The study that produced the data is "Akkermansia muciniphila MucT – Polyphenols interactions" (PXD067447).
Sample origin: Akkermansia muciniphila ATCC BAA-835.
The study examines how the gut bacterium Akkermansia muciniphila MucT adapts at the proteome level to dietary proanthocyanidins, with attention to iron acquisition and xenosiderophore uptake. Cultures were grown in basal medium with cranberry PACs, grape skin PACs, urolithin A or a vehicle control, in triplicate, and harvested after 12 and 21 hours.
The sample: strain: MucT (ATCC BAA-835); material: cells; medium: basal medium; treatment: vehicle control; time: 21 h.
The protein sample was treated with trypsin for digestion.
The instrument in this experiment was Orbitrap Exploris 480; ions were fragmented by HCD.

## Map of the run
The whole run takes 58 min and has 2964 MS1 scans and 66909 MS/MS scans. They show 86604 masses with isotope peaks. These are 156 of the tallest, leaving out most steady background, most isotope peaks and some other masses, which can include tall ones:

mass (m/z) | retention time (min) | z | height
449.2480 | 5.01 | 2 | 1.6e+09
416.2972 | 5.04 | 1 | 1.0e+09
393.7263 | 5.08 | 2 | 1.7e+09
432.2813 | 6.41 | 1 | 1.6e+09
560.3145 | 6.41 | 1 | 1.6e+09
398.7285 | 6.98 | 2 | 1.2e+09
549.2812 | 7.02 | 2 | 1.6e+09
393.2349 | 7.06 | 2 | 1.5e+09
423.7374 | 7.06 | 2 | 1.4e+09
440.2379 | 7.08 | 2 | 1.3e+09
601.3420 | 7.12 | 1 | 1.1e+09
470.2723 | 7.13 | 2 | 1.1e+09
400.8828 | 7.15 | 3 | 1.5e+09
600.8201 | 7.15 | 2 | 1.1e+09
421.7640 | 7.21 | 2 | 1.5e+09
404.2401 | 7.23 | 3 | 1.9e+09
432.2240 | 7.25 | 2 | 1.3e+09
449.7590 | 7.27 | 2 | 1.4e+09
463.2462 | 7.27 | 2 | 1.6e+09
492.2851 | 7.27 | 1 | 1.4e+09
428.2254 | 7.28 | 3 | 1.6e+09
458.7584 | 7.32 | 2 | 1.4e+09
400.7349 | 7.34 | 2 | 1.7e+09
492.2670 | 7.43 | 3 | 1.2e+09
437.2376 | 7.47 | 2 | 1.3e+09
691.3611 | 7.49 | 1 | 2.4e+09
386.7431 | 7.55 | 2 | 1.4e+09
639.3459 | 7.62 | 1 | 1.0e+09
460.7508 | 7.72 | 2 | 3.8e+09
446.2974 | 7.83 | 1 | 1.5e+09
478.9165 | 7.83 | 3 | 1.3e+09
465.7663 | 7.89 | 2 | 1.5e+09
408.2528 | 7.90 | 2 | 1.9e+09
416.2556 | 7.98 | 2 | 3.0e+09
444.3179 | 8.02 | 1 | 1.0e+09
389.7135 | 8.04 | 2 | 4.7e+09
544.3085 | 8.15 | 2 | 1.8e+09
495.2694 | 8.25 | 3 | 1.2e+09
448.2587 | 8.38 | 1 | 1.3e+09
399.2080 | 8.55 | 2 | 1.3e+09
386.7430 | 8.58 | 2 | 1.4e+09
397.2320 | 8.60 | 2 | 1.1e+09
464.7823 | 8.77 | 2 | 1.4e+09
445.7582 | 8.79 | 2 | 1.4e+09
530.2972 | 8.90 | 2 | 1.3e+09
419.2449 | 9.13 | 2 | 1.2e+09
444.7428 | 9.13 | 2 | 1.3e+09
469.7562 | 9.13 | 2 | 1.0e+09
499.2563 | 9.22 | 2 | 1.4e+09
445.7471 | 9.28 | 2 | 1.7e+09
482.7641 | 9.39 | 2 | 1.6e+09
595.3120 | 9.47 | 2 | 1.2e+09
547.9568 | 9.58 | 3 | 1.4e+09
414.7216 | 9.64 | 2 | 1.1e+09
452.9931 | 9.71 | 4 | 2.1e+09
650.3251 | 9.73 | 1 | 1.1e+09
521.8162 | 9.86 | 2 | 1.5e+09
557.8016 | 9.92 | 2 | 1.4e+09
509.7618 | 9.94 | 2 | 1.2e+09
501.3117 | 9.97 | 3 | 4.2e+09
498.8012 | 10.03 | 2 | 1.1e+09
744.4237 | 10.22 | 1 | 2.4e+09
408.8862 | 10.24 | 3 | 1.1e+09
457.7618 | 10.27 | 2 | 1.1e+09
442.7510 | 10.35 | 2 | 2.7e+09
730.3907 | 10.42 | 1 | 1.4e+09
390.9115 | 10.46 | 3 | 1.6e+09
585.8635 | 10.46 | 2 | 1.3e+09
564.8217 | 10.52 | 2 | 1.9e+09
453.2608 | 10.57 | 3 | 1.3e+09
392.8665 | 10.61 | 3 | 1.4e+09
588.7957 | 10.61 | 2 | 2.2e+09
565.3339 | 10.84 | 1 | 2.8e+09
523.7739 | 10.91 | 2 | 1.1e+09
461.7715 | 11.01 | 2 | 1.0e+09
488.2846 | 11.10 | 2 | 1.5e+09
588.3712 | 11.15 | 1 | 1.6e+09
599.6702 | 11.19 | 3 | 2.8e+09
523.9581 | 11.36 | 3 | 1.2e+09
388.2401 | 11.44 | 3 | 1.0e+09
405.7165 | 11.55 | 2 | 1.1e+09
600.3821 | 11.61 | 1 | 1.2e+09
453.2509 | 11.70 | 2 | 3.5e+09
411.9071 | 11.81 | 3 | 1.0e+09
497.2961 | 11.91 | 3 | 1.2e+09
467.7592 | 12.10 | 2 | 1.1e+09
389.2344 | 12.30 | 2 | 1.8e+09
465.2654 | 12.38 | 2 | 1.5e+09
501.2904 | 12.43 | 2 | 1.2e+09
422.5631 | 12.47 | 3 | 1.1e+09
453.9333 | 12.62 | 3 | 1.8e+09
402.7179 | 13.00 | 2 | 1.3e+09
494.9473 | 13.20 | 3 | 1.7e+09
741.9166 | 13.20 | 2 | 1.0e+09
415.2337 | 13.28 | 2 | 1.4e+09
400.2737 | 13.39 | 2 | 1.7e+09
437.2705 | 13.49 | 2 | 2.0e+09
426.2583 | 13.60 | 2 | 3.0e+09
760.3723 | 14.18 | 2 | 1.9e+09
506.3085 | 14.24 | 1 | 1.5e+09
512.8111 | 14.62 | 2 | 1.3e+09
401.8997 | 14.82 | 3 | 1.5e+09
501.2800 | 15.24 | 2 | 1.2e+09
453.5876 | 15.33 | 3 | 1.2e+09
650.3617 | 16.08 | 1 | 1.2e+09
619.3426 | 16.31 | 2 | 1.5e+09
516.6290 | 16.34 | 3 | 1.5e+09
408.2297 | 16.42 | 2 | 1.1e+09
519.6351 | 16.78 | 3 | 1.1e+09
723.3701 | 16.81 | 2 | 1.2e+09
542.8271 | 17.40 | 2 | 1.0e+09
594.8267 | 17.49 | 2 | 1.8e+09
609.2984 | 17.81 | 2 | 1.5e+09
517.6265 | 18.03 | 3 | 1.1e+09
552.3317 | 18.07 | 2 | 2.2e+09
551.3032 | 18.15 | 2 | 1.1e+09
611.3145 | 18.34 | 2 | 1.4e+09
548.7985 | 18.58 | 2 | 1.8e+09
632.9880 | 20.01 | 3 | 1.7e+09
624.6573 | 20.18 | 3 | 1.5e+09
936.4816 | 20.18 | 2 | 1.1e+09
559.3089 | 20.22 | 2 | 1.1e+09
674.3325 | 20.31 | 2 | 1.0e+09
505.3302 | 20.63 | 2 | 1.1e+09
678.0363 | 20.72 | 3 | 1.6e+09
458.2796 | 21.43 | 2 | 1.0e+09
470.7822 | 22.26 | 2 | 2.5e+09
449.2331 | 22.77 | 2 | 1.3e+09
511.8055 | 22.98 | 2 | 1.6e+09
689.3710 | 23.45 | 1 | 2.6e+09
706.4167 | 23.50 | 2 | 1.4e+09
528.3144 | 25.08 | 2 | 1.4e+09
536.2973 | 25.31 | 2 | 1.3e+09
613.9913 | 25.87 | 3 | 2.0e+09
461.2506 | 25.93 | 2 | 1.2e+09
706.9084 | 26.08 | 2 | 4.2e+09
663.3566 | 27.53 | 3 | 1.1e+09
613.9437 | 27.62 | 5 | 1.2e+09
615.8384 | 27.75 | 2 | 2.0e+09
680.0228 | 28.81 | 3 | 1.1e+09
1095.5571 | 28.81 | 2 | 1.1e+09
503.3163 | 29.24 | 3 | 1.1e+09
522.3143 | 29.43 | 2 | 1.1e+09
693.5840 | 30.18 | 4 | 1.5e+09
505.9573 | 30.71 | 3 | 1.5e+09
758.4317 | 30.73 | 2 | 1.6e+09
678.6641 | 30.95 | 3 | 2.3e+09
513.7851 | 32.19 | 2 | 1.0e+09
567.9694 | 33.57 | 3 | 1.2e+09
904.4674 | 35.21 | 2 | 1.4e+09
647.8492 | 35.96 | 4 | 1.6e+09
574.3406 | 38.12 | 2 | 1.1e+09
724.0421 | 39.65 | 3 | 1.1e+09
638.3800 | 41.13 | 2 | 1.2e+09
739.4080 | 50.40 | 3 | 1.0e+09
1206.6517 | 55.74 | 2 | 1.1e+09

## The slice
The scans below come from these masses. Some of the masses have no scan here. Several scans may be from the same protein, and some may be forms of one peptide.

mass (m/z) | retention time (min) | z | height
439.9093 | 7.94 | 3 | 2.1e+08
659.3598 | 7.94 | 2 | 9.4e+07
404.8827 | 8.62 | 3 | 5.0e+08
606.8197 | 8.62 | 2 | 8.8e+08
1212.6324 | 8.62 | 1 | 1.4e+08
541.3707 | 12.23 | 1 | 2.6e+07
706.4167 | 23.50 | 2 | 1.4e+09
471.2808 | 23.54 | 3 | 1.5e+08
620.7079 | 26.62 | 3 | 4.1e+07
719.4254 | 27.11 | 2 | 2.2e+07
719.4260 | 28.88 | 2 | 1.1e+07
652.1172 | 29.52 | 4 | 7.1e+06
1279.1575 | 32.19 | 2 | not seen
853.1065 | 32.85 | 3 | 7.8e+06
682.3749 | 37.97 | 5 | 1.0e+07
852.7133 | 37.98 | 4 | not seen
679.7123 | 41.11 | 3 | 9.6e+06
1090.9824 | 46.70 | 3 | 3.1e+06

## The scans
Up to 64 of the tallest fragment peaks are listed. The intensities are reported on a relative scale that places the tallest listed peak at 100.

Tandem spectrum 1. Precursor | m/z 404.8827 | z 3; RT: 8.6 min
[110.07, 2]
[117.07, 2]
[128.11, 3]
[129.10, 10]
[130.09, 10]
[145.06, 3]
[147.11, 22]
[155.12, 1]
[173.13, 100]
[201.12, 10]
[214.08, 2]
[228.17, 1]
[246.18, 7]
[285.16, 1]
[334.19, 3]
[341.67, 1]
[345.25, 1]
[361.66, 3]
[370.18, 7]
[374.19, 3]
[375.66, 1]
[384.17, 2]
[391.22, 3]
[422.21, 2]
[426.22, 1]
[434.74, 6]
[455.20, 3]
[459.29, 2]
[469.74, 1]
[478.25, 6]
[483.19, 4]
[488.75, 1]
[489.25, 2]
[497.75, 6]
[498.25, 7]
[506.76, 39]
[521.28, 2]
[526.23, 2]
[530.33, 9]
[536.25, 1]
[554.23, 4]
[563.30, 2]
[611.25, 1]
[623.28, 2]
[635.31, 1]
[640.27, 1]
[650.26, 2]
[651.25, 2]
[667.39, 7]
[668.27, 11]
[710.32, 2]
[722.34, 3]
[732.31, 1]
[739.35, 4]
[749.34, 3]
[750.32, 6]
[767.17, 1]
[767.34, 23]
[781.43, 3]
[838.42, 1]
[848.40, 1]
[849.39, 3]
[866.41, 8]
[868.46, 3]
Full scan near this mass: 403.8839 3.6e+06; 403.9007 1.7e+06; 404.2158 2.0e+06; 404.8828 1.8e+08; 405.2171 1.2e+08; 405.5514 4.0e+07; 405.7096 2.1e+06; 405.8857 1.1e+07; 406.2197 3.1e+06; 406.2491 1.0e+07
Possible sequences:
1) SLGSSNHANVVK | 99%
Peak identities: 110.07 = imm. H; 117.07 = GS-CO internal; 129.10 = y1-H2O; 130.09 = y1-NH3; 145.06 = GS internal; 147.11 = y1; 173.13 = y3++; 201.12 = b2; 228.17 = y2-H2O; 246.18 = y2; 285.16 = ANV internal; 334.19 = y6++; 345.25 = y3; 391.22 = y7++; 422.21 = HANV internal; 426.22 = y8-NH3++; 434.74 = y8++; 459.29 = y4; 469.74 = y9-NH3++; 478.25 = y9++; 497.75 = y10-H2O++; 498.25 = y10-NH3++; 506.76 = y10++; 530.33 = y5; 563.30 = y11++; 667.39 = y6; 781.43 = y7; 868.46 = y8

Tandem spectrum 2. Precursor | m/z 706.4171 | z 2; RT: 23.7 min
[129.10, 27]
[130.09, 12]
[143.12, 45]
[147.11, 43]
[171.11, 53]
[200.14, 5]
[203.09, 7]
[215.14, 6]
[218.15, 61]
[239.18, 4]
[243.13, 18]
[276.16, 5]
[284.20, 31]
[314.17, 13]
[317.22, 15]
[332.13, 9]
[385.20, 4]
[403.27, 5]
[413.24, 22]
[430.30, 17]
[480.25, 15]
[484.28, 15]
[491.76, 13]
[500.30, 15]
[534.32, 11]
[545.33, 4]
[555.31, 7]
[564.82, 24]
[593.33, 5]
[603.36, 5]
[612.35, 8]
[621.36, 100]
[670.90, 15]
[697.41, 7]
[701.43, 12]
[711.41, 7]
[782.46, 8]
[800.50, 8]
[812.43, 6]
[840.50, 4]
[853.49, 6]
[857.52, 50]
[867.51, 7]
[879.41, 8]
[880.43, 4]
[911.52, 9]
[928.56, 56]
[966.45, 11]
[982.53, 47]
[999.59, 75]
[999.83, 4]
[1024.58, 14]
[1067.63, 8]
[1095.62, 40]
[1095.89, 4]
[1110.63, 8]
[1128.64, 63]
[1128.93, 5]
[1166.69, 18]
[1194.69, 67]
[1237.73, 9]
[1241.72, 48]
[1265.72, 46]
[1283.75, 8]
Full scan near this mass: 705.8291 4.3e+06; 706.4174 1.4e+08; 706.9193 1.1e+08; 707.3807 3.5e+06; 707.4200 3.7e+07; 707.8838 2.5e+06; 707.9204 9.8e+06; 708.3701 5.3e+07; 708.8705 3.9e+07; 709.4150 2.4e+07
Possible sequences:
1) AVLEAAGVRDIVAK | 99%
Peak identities: 129.10 = y1-H2O; 130.09 = y1-NH3; 143.12 = a2; 147.11 = y1; 171.11 = b2; 200.14 = y2-H2O; 215.14 = LE-CO internal; 218.15 = y2; 243.13 = LE internal; 284.20 = b3; 314.17 = LEA internal; 317.22 = y3; 413.24 = b4; 430.30 = y4; 484.28 = b5; 491.76 = b10++; 500.30 = y10++; 545.33 = y5; 555.31 = b6; 564.82 = y11++; 621.36 = y12++; 670.90 = y13++; 697.41 = p-H2O++; 701.43 = y6; 711.41 = b8; 800.50 = y7; 840.50 = y8-NH3; 857.52 = y8; 867.51 = b9; 928.56 = y9; 982.53 = b10; 999.59 = y10; 1067.63 = a11; 1095.62 = b11; 1110.63 = y11-H2O; 1128.64 = y11; 1166.69 = a12; 1194.69 = b12; 1237.73 = a13; 1241.72 = y12; 1265.72 = b13

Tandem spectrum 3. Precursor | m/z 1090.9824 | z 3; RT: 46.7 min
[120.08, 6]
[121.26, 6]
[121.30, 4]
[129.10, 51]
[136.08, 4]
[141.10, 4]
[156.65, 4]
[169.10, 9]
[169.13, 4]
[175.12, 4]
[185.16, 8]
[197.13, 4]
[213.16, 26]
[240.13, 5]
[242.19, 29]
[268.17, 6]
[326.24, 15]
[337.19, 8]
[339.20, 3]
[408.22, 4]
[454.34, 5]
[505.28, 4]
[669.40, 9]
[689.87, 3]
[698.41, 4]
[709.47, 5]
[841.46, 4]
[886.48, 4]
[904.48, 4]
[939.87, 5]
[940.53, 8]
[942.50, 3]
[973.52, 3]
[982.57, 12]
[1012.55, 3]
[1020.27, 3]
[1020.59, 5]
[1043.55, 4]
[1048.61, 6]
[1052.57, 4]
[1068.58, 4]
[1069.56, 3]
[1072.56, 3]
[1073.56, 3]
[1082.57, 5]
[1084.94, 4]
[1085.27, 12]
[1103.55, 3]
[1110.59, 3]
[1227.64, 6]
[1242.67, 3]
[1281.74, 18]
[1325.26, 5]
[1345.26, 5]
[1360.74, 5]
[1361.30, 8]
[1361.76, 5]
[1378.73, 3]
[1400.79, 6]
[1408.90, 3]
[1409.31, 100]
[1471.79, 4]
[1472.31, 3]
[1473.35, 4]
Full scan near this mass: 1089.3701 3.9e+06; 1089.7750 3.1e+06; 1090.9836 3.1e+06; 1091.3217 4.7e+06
Possible sequences:
1) VLLKPASPGTGLIAGNTIRAVLEAAGVRDIVAK | 60%
Peak identities: 129.10 = y1-H2O; 185.16 = a2; 213.16 = b2; 326.24 = b3; 454.34 = b4; 709.47 = b7; 982.57 = y10-NH3; 1281.74 = y26++; 1325.26 = y27++; 1400.79 = y29-NH3++; 1409.31 = y29++; 1473.35 = y30++

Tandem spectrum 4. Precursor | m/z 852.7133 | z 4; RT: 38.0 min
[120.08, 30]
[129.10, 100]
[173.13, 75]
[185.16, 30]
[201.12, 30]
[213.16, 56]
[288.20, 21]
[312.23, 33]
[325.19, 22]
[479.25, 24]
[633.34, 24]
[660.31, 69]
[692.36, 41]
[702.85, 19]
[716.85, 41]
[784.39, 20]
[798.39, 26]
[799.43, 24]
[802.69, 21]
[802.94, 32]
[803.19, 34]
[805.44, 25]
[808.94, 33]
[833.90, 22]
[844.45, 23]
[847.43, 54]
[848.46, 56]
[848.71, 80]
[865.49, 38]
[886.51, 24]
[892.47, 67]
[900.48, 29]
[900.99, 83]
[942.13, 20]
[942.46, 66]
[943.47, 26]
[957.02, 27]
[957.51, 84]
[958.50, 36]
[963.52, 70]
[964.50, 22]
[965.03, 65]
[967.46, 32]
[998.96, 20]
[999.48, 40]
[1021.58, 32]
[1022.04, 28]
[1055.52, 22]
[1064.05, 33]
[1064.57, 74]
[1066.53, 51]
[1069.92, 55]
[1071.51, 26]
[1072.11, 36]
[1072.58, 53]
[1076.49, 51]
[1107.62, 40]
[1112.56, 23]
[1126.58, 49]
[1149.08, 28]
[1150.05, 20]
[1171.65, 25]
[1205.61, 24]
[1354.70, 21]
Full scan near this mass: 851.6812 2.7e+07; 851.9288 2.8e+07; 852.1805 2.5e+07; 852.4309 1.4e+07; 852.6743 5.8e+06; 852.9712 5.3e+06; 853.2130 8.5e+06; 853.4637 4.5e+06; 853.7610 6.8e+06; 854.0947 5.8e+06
Possible sequences:
1) SLGSSNHANVVKATLQALASLRTSDQVLADRGK | 90%
Peak identities: 129.10 = y1-H2O; 173.13 = a2; 201.12 = b2; 633.34 = b13++; 802.69 = y31++++; 802.94 = y31++++ M+1; 803.19 = y31++++ M+2; 808.94 = y15++; 848.46 = p-NH3++++; 848.71 = p-NH3++++ M+1; 865.49 = y16++; 886.51 = y8; 892.47 = y17-NH3++; 900.99 = y17++; 965.03 = y18++; 967.46 = b10; 1021.58 = y19++; 1066.53 = b11; 1069.92 = y31+++; 1072.11 = y20++; 1107.62 = y21++; 1171.65 = y22++
Apparently also in the isolation window: SSSPAMRDMLKDLYASISESKNK [z=3] - 692.36 = y6; 805.44 = y7; 963.52 = y9; 1076.49 = b10; 1126.58 = y10

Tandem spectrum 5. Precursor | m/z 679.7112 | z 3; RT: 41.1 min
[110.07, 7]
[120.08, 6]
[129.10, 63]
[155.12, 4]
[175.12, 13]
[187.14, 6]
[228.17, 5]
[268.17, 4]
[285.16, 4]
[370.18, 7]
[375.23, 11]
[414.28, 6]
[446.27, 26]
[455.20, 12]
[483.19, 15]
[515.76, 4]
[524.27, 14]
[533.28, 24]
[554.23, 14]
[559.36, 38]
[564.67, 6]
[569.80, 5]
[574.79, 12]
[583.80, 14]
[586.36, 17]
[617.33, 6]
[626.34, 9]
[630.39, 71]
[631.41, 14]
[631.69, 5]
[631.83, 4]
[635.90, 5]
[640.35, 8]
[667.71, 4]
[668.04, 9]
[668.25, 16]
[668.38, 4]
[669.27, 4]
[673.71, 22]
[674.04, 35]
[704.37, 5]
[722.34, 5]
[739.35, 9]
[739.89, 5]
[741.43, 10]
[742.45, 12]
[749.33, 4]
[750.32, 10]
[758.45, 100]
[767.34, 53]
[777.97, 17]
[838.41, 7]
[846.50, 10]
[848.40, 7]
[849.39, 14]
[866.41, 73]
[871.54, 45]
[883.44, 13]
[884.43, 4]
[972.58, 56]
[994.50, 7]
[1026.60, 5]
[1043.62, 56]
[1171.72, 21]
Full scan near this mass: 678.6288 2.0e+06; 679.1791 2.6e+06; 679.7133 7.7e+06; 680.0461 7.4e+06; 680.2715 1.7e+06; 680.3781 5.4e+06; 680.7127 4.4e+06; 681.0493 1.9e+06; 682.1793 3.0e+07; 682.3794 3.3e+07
Possible sequences:
1) GSSNHANVVKATLQALASLR | 99%
Peak identities: 110.07 = imm. H; 175.12 = y1; 228.17 = VK internal; 285.16 = ANV internal; 375.23 = y3; 446.27 = y4; 455.20 = a5; 483.19 = b5; 524.27 = b11-H2O++; 533.28 = b11++; 554.23 = b6; 559.36 = y5; 574.79 = b12-H2O++; 583.80 = b12++; 586.36 = y11++; 630.39 = y6; 631.69 = y18+++; 631.83 = b13-NH3++; 635.90 = y12++; 640.35 = b13++; 673.71 = p-H2O+++; 674.04 = p-NH3+++; 704.37 = b14++; 739.35 = a8; 739.89 = b15++; 741.43 = y7-NH3; 742.45 = y14++; 749.33 = b8-H2O; 750.32 = b8-NH3; 758.45 = y7; 767.34 = b8; 777.97 = y15++; 846.50 = y16++; 848.40 = b9-H2O; 849.39 = b9-NH3; 866.41 = b9; 871.54 = y8; 972.58 = y9; 994.50 = b10; 1026.60 = y10-NH3; 1043.62 = y10; 1171.72 = y11

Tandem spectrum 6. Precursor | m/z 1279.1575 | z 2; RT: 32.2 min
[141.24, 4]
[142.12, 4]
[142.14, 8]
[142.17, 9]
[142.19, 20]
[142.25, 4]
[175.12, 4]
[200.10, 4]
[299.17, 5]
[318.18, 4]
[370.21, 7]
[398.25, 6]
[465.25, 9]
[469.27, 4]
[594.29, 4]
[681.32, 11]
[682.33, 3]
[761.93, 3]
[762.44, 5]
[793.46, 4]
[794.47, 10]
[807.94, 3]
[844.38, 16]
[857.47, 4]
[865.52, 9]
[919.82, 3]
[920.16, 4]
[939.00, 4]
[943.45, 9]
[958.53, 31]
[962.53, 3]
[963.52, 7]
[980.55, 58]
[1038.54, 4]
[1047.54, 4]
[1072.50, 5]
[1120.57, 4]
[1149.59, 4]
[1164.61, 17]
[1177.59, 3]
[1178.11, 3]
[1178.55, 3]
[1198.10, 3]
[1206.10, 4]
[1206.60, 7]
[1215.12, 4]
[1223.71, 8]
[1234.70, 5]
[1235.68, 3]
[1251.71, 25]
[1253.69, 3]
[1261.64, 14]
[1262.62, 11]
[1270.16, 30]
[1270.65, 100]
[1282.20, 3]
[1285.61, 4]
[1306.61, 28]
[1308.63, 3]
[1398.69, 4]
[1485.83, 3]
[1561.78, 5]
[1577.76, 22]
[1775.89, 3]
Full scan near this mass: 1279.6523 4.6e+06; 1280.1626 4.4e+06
Possible sequences:
1) QLRPVSIAN(+0.98)GTIPHEVYSEFGGGK | 99%
Peak identities: 318.18 = y4; 398.25 = b3; 465.25 = y5; 594.29 = y6; 681.32 = y7; 807.94 = b15++; 844.38 = y8; 857.47 = b16++; 865.52 = b8; 939.00 = b17++; 943.45 = y9; 962.53 = b9-H2O; 963.52 = b9-NH3; 980.55 = b9; 1072.50 = y10; 1120.57 = b20++; 1149.59 = y22-H2O++; 1177.59 = b22++; 1206.10 = b23++; 1206.60 = b23++ M+1; 1215.12 = y23++; 1223.71 = a12; 1251.71 = b12; 1270.16 = p-H2O++; 1270.65 = p-NH3++; 1306.61 = y12; 1485.83 = b14; 1577.76 = y15

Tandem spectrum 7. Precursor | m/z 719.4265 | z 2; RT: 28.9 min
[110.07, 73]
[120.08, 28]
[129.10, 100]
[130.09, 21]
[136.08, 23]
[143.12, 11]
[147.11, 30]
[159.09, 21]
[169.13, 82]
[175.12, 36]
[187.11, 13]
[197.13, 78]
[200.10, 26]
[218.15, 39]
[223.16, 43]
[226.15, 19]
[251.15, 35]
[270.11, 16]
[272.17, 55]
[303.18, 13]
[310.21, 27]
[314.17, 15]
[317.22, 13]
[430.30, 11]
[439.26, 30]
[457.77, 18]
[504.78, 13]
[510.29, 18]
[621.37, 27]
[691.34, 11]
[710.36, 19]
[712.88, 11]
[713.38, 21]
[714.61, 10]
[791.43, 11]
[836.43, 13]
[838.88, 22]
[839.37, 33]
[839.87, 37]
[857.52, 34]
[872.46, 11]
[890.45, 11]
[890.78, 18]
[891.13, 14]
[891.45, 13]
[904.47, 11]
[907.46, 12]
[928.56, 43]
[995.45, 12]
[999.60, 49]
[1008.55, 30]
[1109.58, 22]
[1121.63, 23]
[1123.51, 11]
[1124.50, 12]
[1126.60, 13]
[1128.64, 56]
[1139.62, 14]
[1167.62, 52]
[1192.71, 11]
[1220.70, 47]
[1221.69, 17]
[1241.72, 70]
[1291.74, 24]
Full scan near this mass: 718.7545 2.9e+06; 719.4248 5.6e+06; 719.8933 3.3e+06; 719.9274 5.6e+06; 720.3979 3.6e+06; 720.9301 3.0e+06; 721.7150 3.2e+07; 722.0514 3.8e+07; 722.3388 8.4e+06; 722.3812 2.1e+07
Against scan 2, the neutral mass is about 26.02 Da heavier. Shared peaks include scan 2's y3, y4, y8, y9, y10, y11, y12 and y12++. Shifted by that mass: scan 2's b2 to 197.13, b3 to 310.21, b4 to 439.26, b5 to 510.29, b10 to 1008.55.
Possible sequences:
1) (+26.02)-AVLEAAGVRDIVAK | 75%
Peak identities: 129.10 = y1-H2O; 130.09 = y1-NH3; 147.11 = y1; 169.13 = a2; 197.13 = b2; 200.10 = AAG internal; 218.15 = y2; 310.21 = b3; 314.17 = LEA internal; 317.22 = y3; 430.30 = y4; 439.26 = b4; 504.78 = b10++; 510.29 = b5; 621.37 = y12++; 857.52 = y8; 928.56 = y9; 999.60 = y10; 1008.55 = b10; 1121.63 = b11; 1128.64 = y11; 1192.71 = a12; 1220.70 = b12; 1241.72 = y12; 1291.74 = b13

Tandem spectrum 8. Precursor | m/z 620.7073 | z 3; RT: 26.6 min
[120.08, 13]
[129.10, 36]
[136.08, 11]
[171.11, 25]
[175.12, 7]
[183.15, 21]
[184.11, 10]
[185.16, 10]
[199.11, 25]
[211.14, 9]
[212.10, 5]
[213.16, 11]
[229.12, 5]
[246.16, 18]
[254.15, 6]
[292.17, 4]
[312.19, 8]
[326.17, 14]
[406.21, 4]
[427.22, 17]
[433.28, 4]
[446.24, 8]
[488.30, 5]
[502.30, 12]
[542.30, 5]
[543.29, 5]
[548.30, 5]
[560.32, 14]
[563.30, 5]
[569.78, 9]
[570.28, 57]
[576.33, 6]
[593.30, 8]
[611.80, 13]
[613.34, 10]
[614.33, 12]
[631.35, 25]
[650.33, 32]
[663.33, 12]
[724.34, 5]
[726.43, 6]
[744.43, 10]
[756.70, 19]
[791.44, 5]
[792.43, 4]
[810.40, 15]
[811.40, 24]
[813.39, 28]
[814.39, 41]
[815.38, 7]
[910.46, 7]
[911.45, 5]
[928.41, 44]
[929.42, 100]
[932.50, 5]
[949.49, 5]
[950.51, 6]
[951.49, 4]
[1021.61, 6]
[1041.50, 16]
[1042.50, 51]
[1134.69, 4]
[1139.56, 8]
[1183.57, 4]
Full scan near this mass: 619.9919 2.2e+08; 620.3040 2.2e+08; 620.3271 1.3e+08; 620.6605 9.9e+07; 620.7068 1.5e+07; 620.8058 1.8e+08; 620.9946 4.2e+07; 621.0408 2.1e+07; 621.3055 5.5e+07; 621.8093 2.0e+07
Possible sequences:
1) VLLKPASPGT(-18.01)GLIAGNTIR | 25%
Peak identities: 175.12 = y1; 185.16 = a2; 213.16 = b2; 502.30 = b11++; 542.30 = y5-H2O; 543.29 = y5-NH3; 560.32 = y5; 576.33 = y12++; 613.34 = y6-H2O; 614.33 = y6-NH3; 631.35 = y6; 726.43 = y7-H2O; 744.43 = y7

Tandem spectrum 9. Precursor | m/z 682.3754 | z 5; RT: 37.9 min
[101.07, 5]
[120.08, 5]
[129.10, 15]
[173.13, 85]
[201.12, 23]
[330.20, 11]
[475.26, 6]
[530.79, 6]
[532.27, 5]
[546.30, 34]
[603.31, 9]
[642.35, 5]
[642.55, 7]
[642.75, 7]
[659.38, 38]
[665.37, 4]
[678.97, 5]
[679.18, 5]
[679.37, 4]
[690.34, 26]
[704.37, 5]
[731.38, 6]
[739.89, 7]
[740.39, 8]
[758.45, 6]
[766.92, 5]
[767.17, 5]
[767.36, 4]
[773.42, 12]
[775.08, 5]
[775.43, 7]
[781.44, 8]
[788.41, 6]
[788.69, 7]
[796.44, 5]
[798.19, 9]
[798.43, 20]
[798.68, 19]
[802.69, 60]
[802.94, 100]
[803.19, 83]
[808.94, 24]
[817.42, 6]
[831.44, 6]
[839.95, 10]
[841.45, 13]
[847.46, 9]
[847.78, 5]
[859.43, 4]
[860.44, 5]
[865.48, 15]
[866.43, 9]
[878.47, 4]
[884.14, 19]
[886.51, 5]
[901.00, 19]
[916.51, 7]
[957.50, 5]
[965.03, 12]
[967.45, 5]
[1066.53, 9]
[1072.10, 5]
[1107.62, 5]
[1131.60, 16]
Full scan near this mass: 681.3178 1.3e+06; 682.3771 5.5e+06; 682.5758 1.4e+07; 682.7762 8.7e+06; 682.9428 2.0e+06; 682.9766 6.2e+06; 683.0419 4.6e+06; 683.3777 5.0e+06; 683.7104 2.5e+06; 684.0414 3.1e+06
Same neutral mass as scan 4, at another charge and at about the same time. The peaks in common include that scan's b11, y8, y15++, y16++, y17++, y18++, y20++ and y21++.
Possible sequences:
1) SLGSSNHANVVKATLQALASLRTSDQVLADRGK | 90%
Peak identities: 101.07 = imm. Q; 129.10 = y1-H2O; 173.13 = a2; 201.12 = b2; 330.20 = y6++; 475.26 = y4; 546.30 = y5; 642.35 = y31^5; 642.55 = y31^5 M+1; 642.75 = y31^5 M+2; 659.38 = y6; 678.97 = p-NH3^5; 740.39 = b15++; 758.45 = y7; 773.42 = y14++; 781.44 = y22+++; 808.94 = y15++; 831.44 = b17-NH3++; 839.95 = b17++; 841.45 = b25+++; 865.48 = y16++; 884.14 = b26+++; 886.51 = y8; 901.00 = y17++; 965.03 = y18++; 967.45 = b10; 1066.53 = b11; 1072.10 = y20++; 1107.62 = y21++

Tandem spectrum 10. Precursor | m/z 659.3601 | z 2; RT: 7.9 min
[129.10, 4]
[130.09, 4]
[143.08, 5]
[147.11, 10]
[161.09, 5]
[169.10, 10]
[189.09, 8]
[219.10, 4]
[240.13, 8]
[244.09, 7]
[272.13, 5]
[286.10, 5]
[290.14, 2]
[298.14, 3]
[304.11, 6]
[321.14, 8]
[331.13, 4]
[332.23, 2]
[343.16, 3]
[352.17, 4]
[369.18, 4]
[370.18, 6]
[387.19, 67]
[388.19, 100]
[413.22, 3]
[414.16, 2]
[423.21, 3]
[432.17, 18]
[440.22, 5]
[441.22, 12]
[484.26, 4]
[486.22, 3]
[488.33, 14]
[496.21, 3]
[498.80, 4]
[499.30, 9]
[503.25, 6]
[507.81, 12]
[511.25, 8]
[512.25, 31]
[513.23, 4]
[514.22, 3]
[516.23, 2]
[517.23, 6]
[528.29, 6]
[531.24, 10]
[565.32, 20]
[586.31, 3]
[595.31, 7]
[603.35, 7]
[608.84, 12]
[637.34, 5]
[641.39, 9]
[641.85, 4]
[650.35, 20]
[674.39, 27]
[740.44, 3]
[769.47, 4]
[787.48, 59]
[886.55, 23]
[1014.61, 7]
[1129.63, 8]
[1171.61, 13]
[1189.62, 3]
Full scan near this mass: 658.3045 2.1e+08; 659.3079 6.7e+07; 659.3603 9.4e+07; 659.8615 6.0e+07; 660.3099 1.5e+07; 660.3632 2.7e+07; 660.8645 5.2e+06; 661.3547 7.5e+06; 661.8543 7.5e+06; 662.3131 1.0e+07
Possible sequences:
1) TSDQVLADRGKK | 99%
Peak identities: 129.10 = y1-H2O; 130.09 = y1-NH3; 147.11 = y1; 161.09 = a2; 189.09 = b2; 244.09 = DQ internal; 286.10 = b3-H2O; 304.11 = b3; 331.13 = SDQ internal; 332.23 = y3; 343.16 = DQV internal; 414.16 = b4-H2O; 432.17 = b4; 488.33 = y4; 498.80 = y9-H2O++; 499.30 = y9-NH3++; 503.25 = a5; 507.81 = y9++; 513.23 = b5-H2O; 514.22 = b5-NH3; 531.24 = b5; 565.32 = y10++; 586.31 = b11++; 603.35 = y5; 608.84 = y11++; 650.35 = p-H2O++; 674.39 = y6; 769.47 = y7-H2O; 787.48 = y7; 886.55 = y8; 1014.61 = y9; 1129.63 = y10; 1171.61 = b11

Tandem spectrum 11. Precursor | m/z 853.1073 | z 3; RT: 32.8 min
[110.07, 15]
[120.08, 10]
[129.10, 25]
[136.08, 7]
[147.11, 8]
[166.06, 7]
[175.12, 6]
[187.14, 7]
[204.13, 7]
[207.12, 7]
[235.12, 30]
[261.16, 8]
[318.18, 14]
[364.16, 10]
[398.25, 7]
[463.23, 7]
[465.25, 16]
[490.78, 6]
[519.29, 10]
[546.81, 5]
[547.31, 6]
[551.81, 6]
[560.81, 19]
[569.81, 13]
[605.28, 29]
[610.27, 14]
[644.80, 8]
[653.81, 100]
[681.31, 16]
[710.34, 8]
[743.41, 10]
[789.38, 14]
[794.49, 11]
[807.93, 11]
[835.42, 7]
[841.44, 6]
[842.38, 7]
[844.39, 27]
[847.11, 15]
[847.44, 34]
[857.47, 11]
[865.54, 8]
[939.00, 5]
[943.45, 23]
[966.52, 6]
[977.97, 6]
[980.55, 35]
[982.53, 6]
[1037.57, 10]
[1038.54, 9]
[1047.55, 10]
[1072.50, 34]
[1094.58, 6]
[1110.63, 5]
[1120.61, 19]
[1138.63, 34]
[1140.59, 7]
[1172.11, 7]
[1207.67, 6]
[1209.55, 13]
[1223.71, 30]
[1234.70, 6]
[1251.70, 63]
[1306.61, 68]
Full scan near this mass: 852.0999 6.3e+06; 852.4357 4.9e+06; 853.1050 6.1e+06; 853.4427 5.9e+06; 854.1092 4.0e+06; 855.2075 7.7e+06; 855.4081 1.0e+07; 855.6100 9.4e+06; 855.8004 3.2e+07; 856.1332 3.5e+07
The same neutral mass as scan 6, at another charge. Shared peaks include that scan's b16++, b17++, y4, y5, y8, y9, y10 and y12.
Possible sequences:
1) QLRPVSIAN(+0.98)GTIPHEVYSEFGGGK | 98%
Peak identities: 110.07 = imm. H; 120.08 = imm. F; 129.10 = y1-H2O; 136.08 = imm. Y; 147.11 = y1; 204.13 = y2; 207.12 = PH-CO internal; 235.12 = PH internal; 261.16 = y3; 318.18 = y4; 364.16 = PHE internal; 398.25 = b3; 463.23 = PHEV internal; 465.25 = y5; 490.78 = b9++; 519.29 = b10++; 560.81 = b11-H2O++; 569.81 = b11++; 605.28 = y11++; 644.80 = y12-H2O++; 653.81 = y12++; 710.34 = y13++; 743.41 = b14++; 789.38 = y15++; 794.49 = b7; 807.93 = b15++; 844.39 = y8; 847.44 = p-NH3+++; 857.47 = b16++; 939.00 = b17++; 943.45 = y9; 980.55 = b9; 1037.57 = b10; 1072.50 = y10; 1110.63 = a11; 1120.61 = b11-H2O; 1138.63 = b11; 1209.55 = y11; 1223.71 = a12; 1251.70 = b12; 1306.61 = y12

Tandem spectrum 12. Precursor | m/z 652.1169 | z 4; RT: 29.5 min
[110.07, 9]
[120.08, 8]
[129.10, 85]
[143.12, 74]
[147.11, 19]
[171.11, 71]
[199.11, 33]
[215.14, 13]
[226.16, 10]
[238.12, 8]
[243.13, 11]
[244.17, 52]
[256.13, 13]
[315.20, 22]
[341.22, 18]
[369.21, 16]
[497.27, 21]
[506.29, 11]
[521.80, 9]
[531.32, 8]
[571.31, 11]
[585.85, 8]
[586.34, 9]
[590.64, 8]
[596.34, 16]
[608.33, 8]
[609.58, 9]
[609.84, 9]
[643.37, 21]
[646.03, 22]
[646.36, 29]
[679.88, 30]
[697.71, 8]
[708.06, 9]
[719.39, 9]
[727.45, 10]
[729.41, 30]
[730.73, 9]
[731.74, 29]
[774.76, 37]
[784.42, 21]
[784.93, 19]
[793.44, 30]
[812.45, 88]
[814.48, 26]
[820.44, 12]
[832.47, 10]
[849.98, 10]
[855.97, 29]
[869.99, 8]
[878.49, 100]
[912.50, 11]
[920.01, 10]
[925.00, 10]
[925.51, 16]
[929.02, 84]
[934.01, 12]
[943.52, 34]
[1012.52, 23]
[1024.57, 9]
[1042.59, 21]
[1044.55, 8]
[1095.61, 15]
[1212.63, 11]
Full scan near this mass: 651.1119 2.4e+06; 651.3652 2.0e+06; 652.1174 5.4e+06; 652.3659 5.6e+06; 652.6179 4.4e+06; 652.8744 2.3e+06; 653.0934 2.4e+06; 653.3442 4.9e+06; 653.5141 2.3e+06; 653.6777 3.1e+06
Against scan 2, this peptide measures about 1193.62 Da heavier. Shared peaks include that scan's b2, b11 and y1.
Possible sequences:
1) AVLEAAGVRDIVAKSLGSSNHANVVK | 90%
Peak identities: 110.07 = imm. H; 129.10 = y1-H2O; 143.12 = a2; 147.11 = y1; 171.11 = b2; 708.06 = y21+++; 731.74 = y22+++; 774.76 = y23+++; 812.45 = y16++; 820.44 = b25+++; 869.99 = y17++; 1012.52 = y10; 1095.61 = b11; 1212.63 = y12

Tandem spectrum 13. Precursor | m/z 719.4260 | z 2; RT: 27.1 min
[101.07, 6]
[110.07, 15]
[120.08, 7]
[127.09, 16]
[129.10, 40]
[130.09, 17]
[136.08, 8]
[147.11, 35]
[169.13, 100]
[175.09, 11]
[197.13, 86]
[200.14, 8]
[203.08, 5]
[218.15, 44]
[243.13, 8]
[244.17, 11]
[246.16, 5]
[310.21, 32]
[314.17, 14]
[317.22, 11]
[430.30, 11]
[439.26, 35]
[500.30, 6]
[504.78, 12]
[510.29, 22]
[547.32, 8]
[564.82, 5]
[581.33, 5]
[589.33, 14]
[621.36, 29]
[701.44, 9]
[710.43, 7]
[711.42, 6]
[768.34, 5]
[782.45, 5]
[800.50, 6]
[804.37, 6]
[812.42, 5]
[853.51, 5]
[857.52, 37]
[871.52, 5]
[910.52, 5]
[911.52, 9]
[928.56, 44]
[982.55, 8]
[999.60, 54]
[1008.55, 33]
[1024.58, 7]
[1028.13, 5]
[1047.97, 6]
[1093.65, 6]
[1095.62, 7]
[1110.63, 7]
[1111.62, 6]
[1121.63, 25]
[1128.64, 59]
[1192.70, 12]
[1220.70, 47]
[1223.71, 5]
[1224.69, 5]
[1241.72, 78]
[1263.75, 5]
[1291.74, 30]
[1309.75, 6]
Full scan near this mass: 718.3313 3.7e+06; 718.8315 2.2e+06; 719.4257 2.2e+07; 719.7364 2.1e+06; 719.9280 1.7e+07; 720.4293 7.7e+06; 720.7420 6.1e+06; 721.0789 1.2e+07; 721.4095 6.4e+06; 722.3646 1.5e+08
Against scan 2, the neutral mass is about 26.02 Da heavier. Shared peaks include that scan's y8, y9, y10, y10++, y11, y11++, y12 and y12++. Moved by the same mass: scan 2's b2 to 197.13, b3 to 310.21, b4 to 439.26, b5 to 510.29, b6 to 581.33.
Possible sequences:
1) (+26.02)-AVLEAAGVRDIVAK | 85%
Peak identities: 129.10 = y1-H2O; 130.09 = y1-NH3; 147.11 = y1; 169.13 = a2; 197.13 = b2; 200.14 = y2-H2O; 218.15 = y2; 243.13 = LE internal; 310.21 = b3; 314.17 = LEA internal; 317.22 = y3; 430.30 = y4; 439.26 = b4; 500.30 = y10++; 504.78 = b10++; 510.29 = b5; 564.82 = y11++; 581.33 = b6; 621.36 = y12++; 800.50 = y7; 857.52 = y8; 928.56 = y9; 999.60 = y10; 1008.55 = b10; 1110.63 = y11-H2O; 1121.63 = b11; 1128.64 = y11; 1192.70 = a12; 1220.70 = b12; 1223.71 = y12-H2O; 1224.69 = y12-NH3; 1241.72 = y12; 1291.74 = b13

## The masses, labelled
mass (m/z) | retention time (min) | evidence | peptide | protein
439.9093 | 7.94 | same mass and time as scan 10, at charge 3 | TSDQVLADRGKK | rpsE
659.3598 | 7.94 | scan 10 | TSDQVLADRGKK | rpsE
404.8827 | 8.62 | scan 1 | SLGSSNHANVVK | rpsE
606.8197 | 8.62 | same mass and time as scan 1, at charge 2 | SLGSSNHANVVK | rpsE
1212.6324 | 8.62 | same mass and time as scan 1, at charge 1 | SLGSSNHANVVK | rpsE
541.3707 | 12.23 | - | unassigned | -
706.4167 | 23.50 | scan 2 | AVLEAAGVRDIVAK | rpsE
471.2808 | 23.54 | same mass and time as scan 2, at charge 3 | AVLEAAGVRDIVAK | rpsE
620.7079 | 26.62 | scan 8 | VLLKPASPGT(-18.01)GLIAGNTIR (only a guess) | rpsE, if the peptide is right
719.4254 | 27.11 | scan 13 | (+26.02)-AVLEAAGVRDIVAK | rpsE
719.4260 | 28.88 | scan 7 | (+26.02)-AVLEAAGVRDIVAK (uncertain) | rpsE, if the peptide is right
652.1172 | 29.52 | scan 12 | AVLEAAGVRDIVAKSLGSSNHANVVK | rpsE
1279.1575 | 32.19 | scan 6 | QLRPVSIAN(+0.98)GTIPHEVYSEFGGGK | rpsE
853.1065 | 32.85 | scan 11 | QLRPVSIAN(+0.98)GTIPHEVYSEFGGGK | rpsE
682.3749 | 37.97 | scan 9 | SLGSSNHANVVKATLQALASLRTSDQVLADRGK | rpsE
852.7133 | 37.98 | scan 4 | SLGSSNHANVVKATLQALASLRTSDQVLADRGK | rpsE
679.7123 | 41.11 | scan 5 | GSSNHANVVKATLQALASLR | rpsE
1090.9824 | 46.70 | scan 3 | VLLKPASPGTGLIAGNTIRAVLEAAGVRDIVAK (uncertain) | rpsE, if the peptide is right

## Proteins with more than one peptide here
- Scans 1, 2, 4, 5, 6, 9, 10, 11, 12 and 13: 7 peptides of Small ribosomal subunit protein uS5 (rpsE, A0A2N8I790). These scans cover residues 125-148 and 168-215 of its 220 residues. Scans 3, 7 and 8 may belong here too.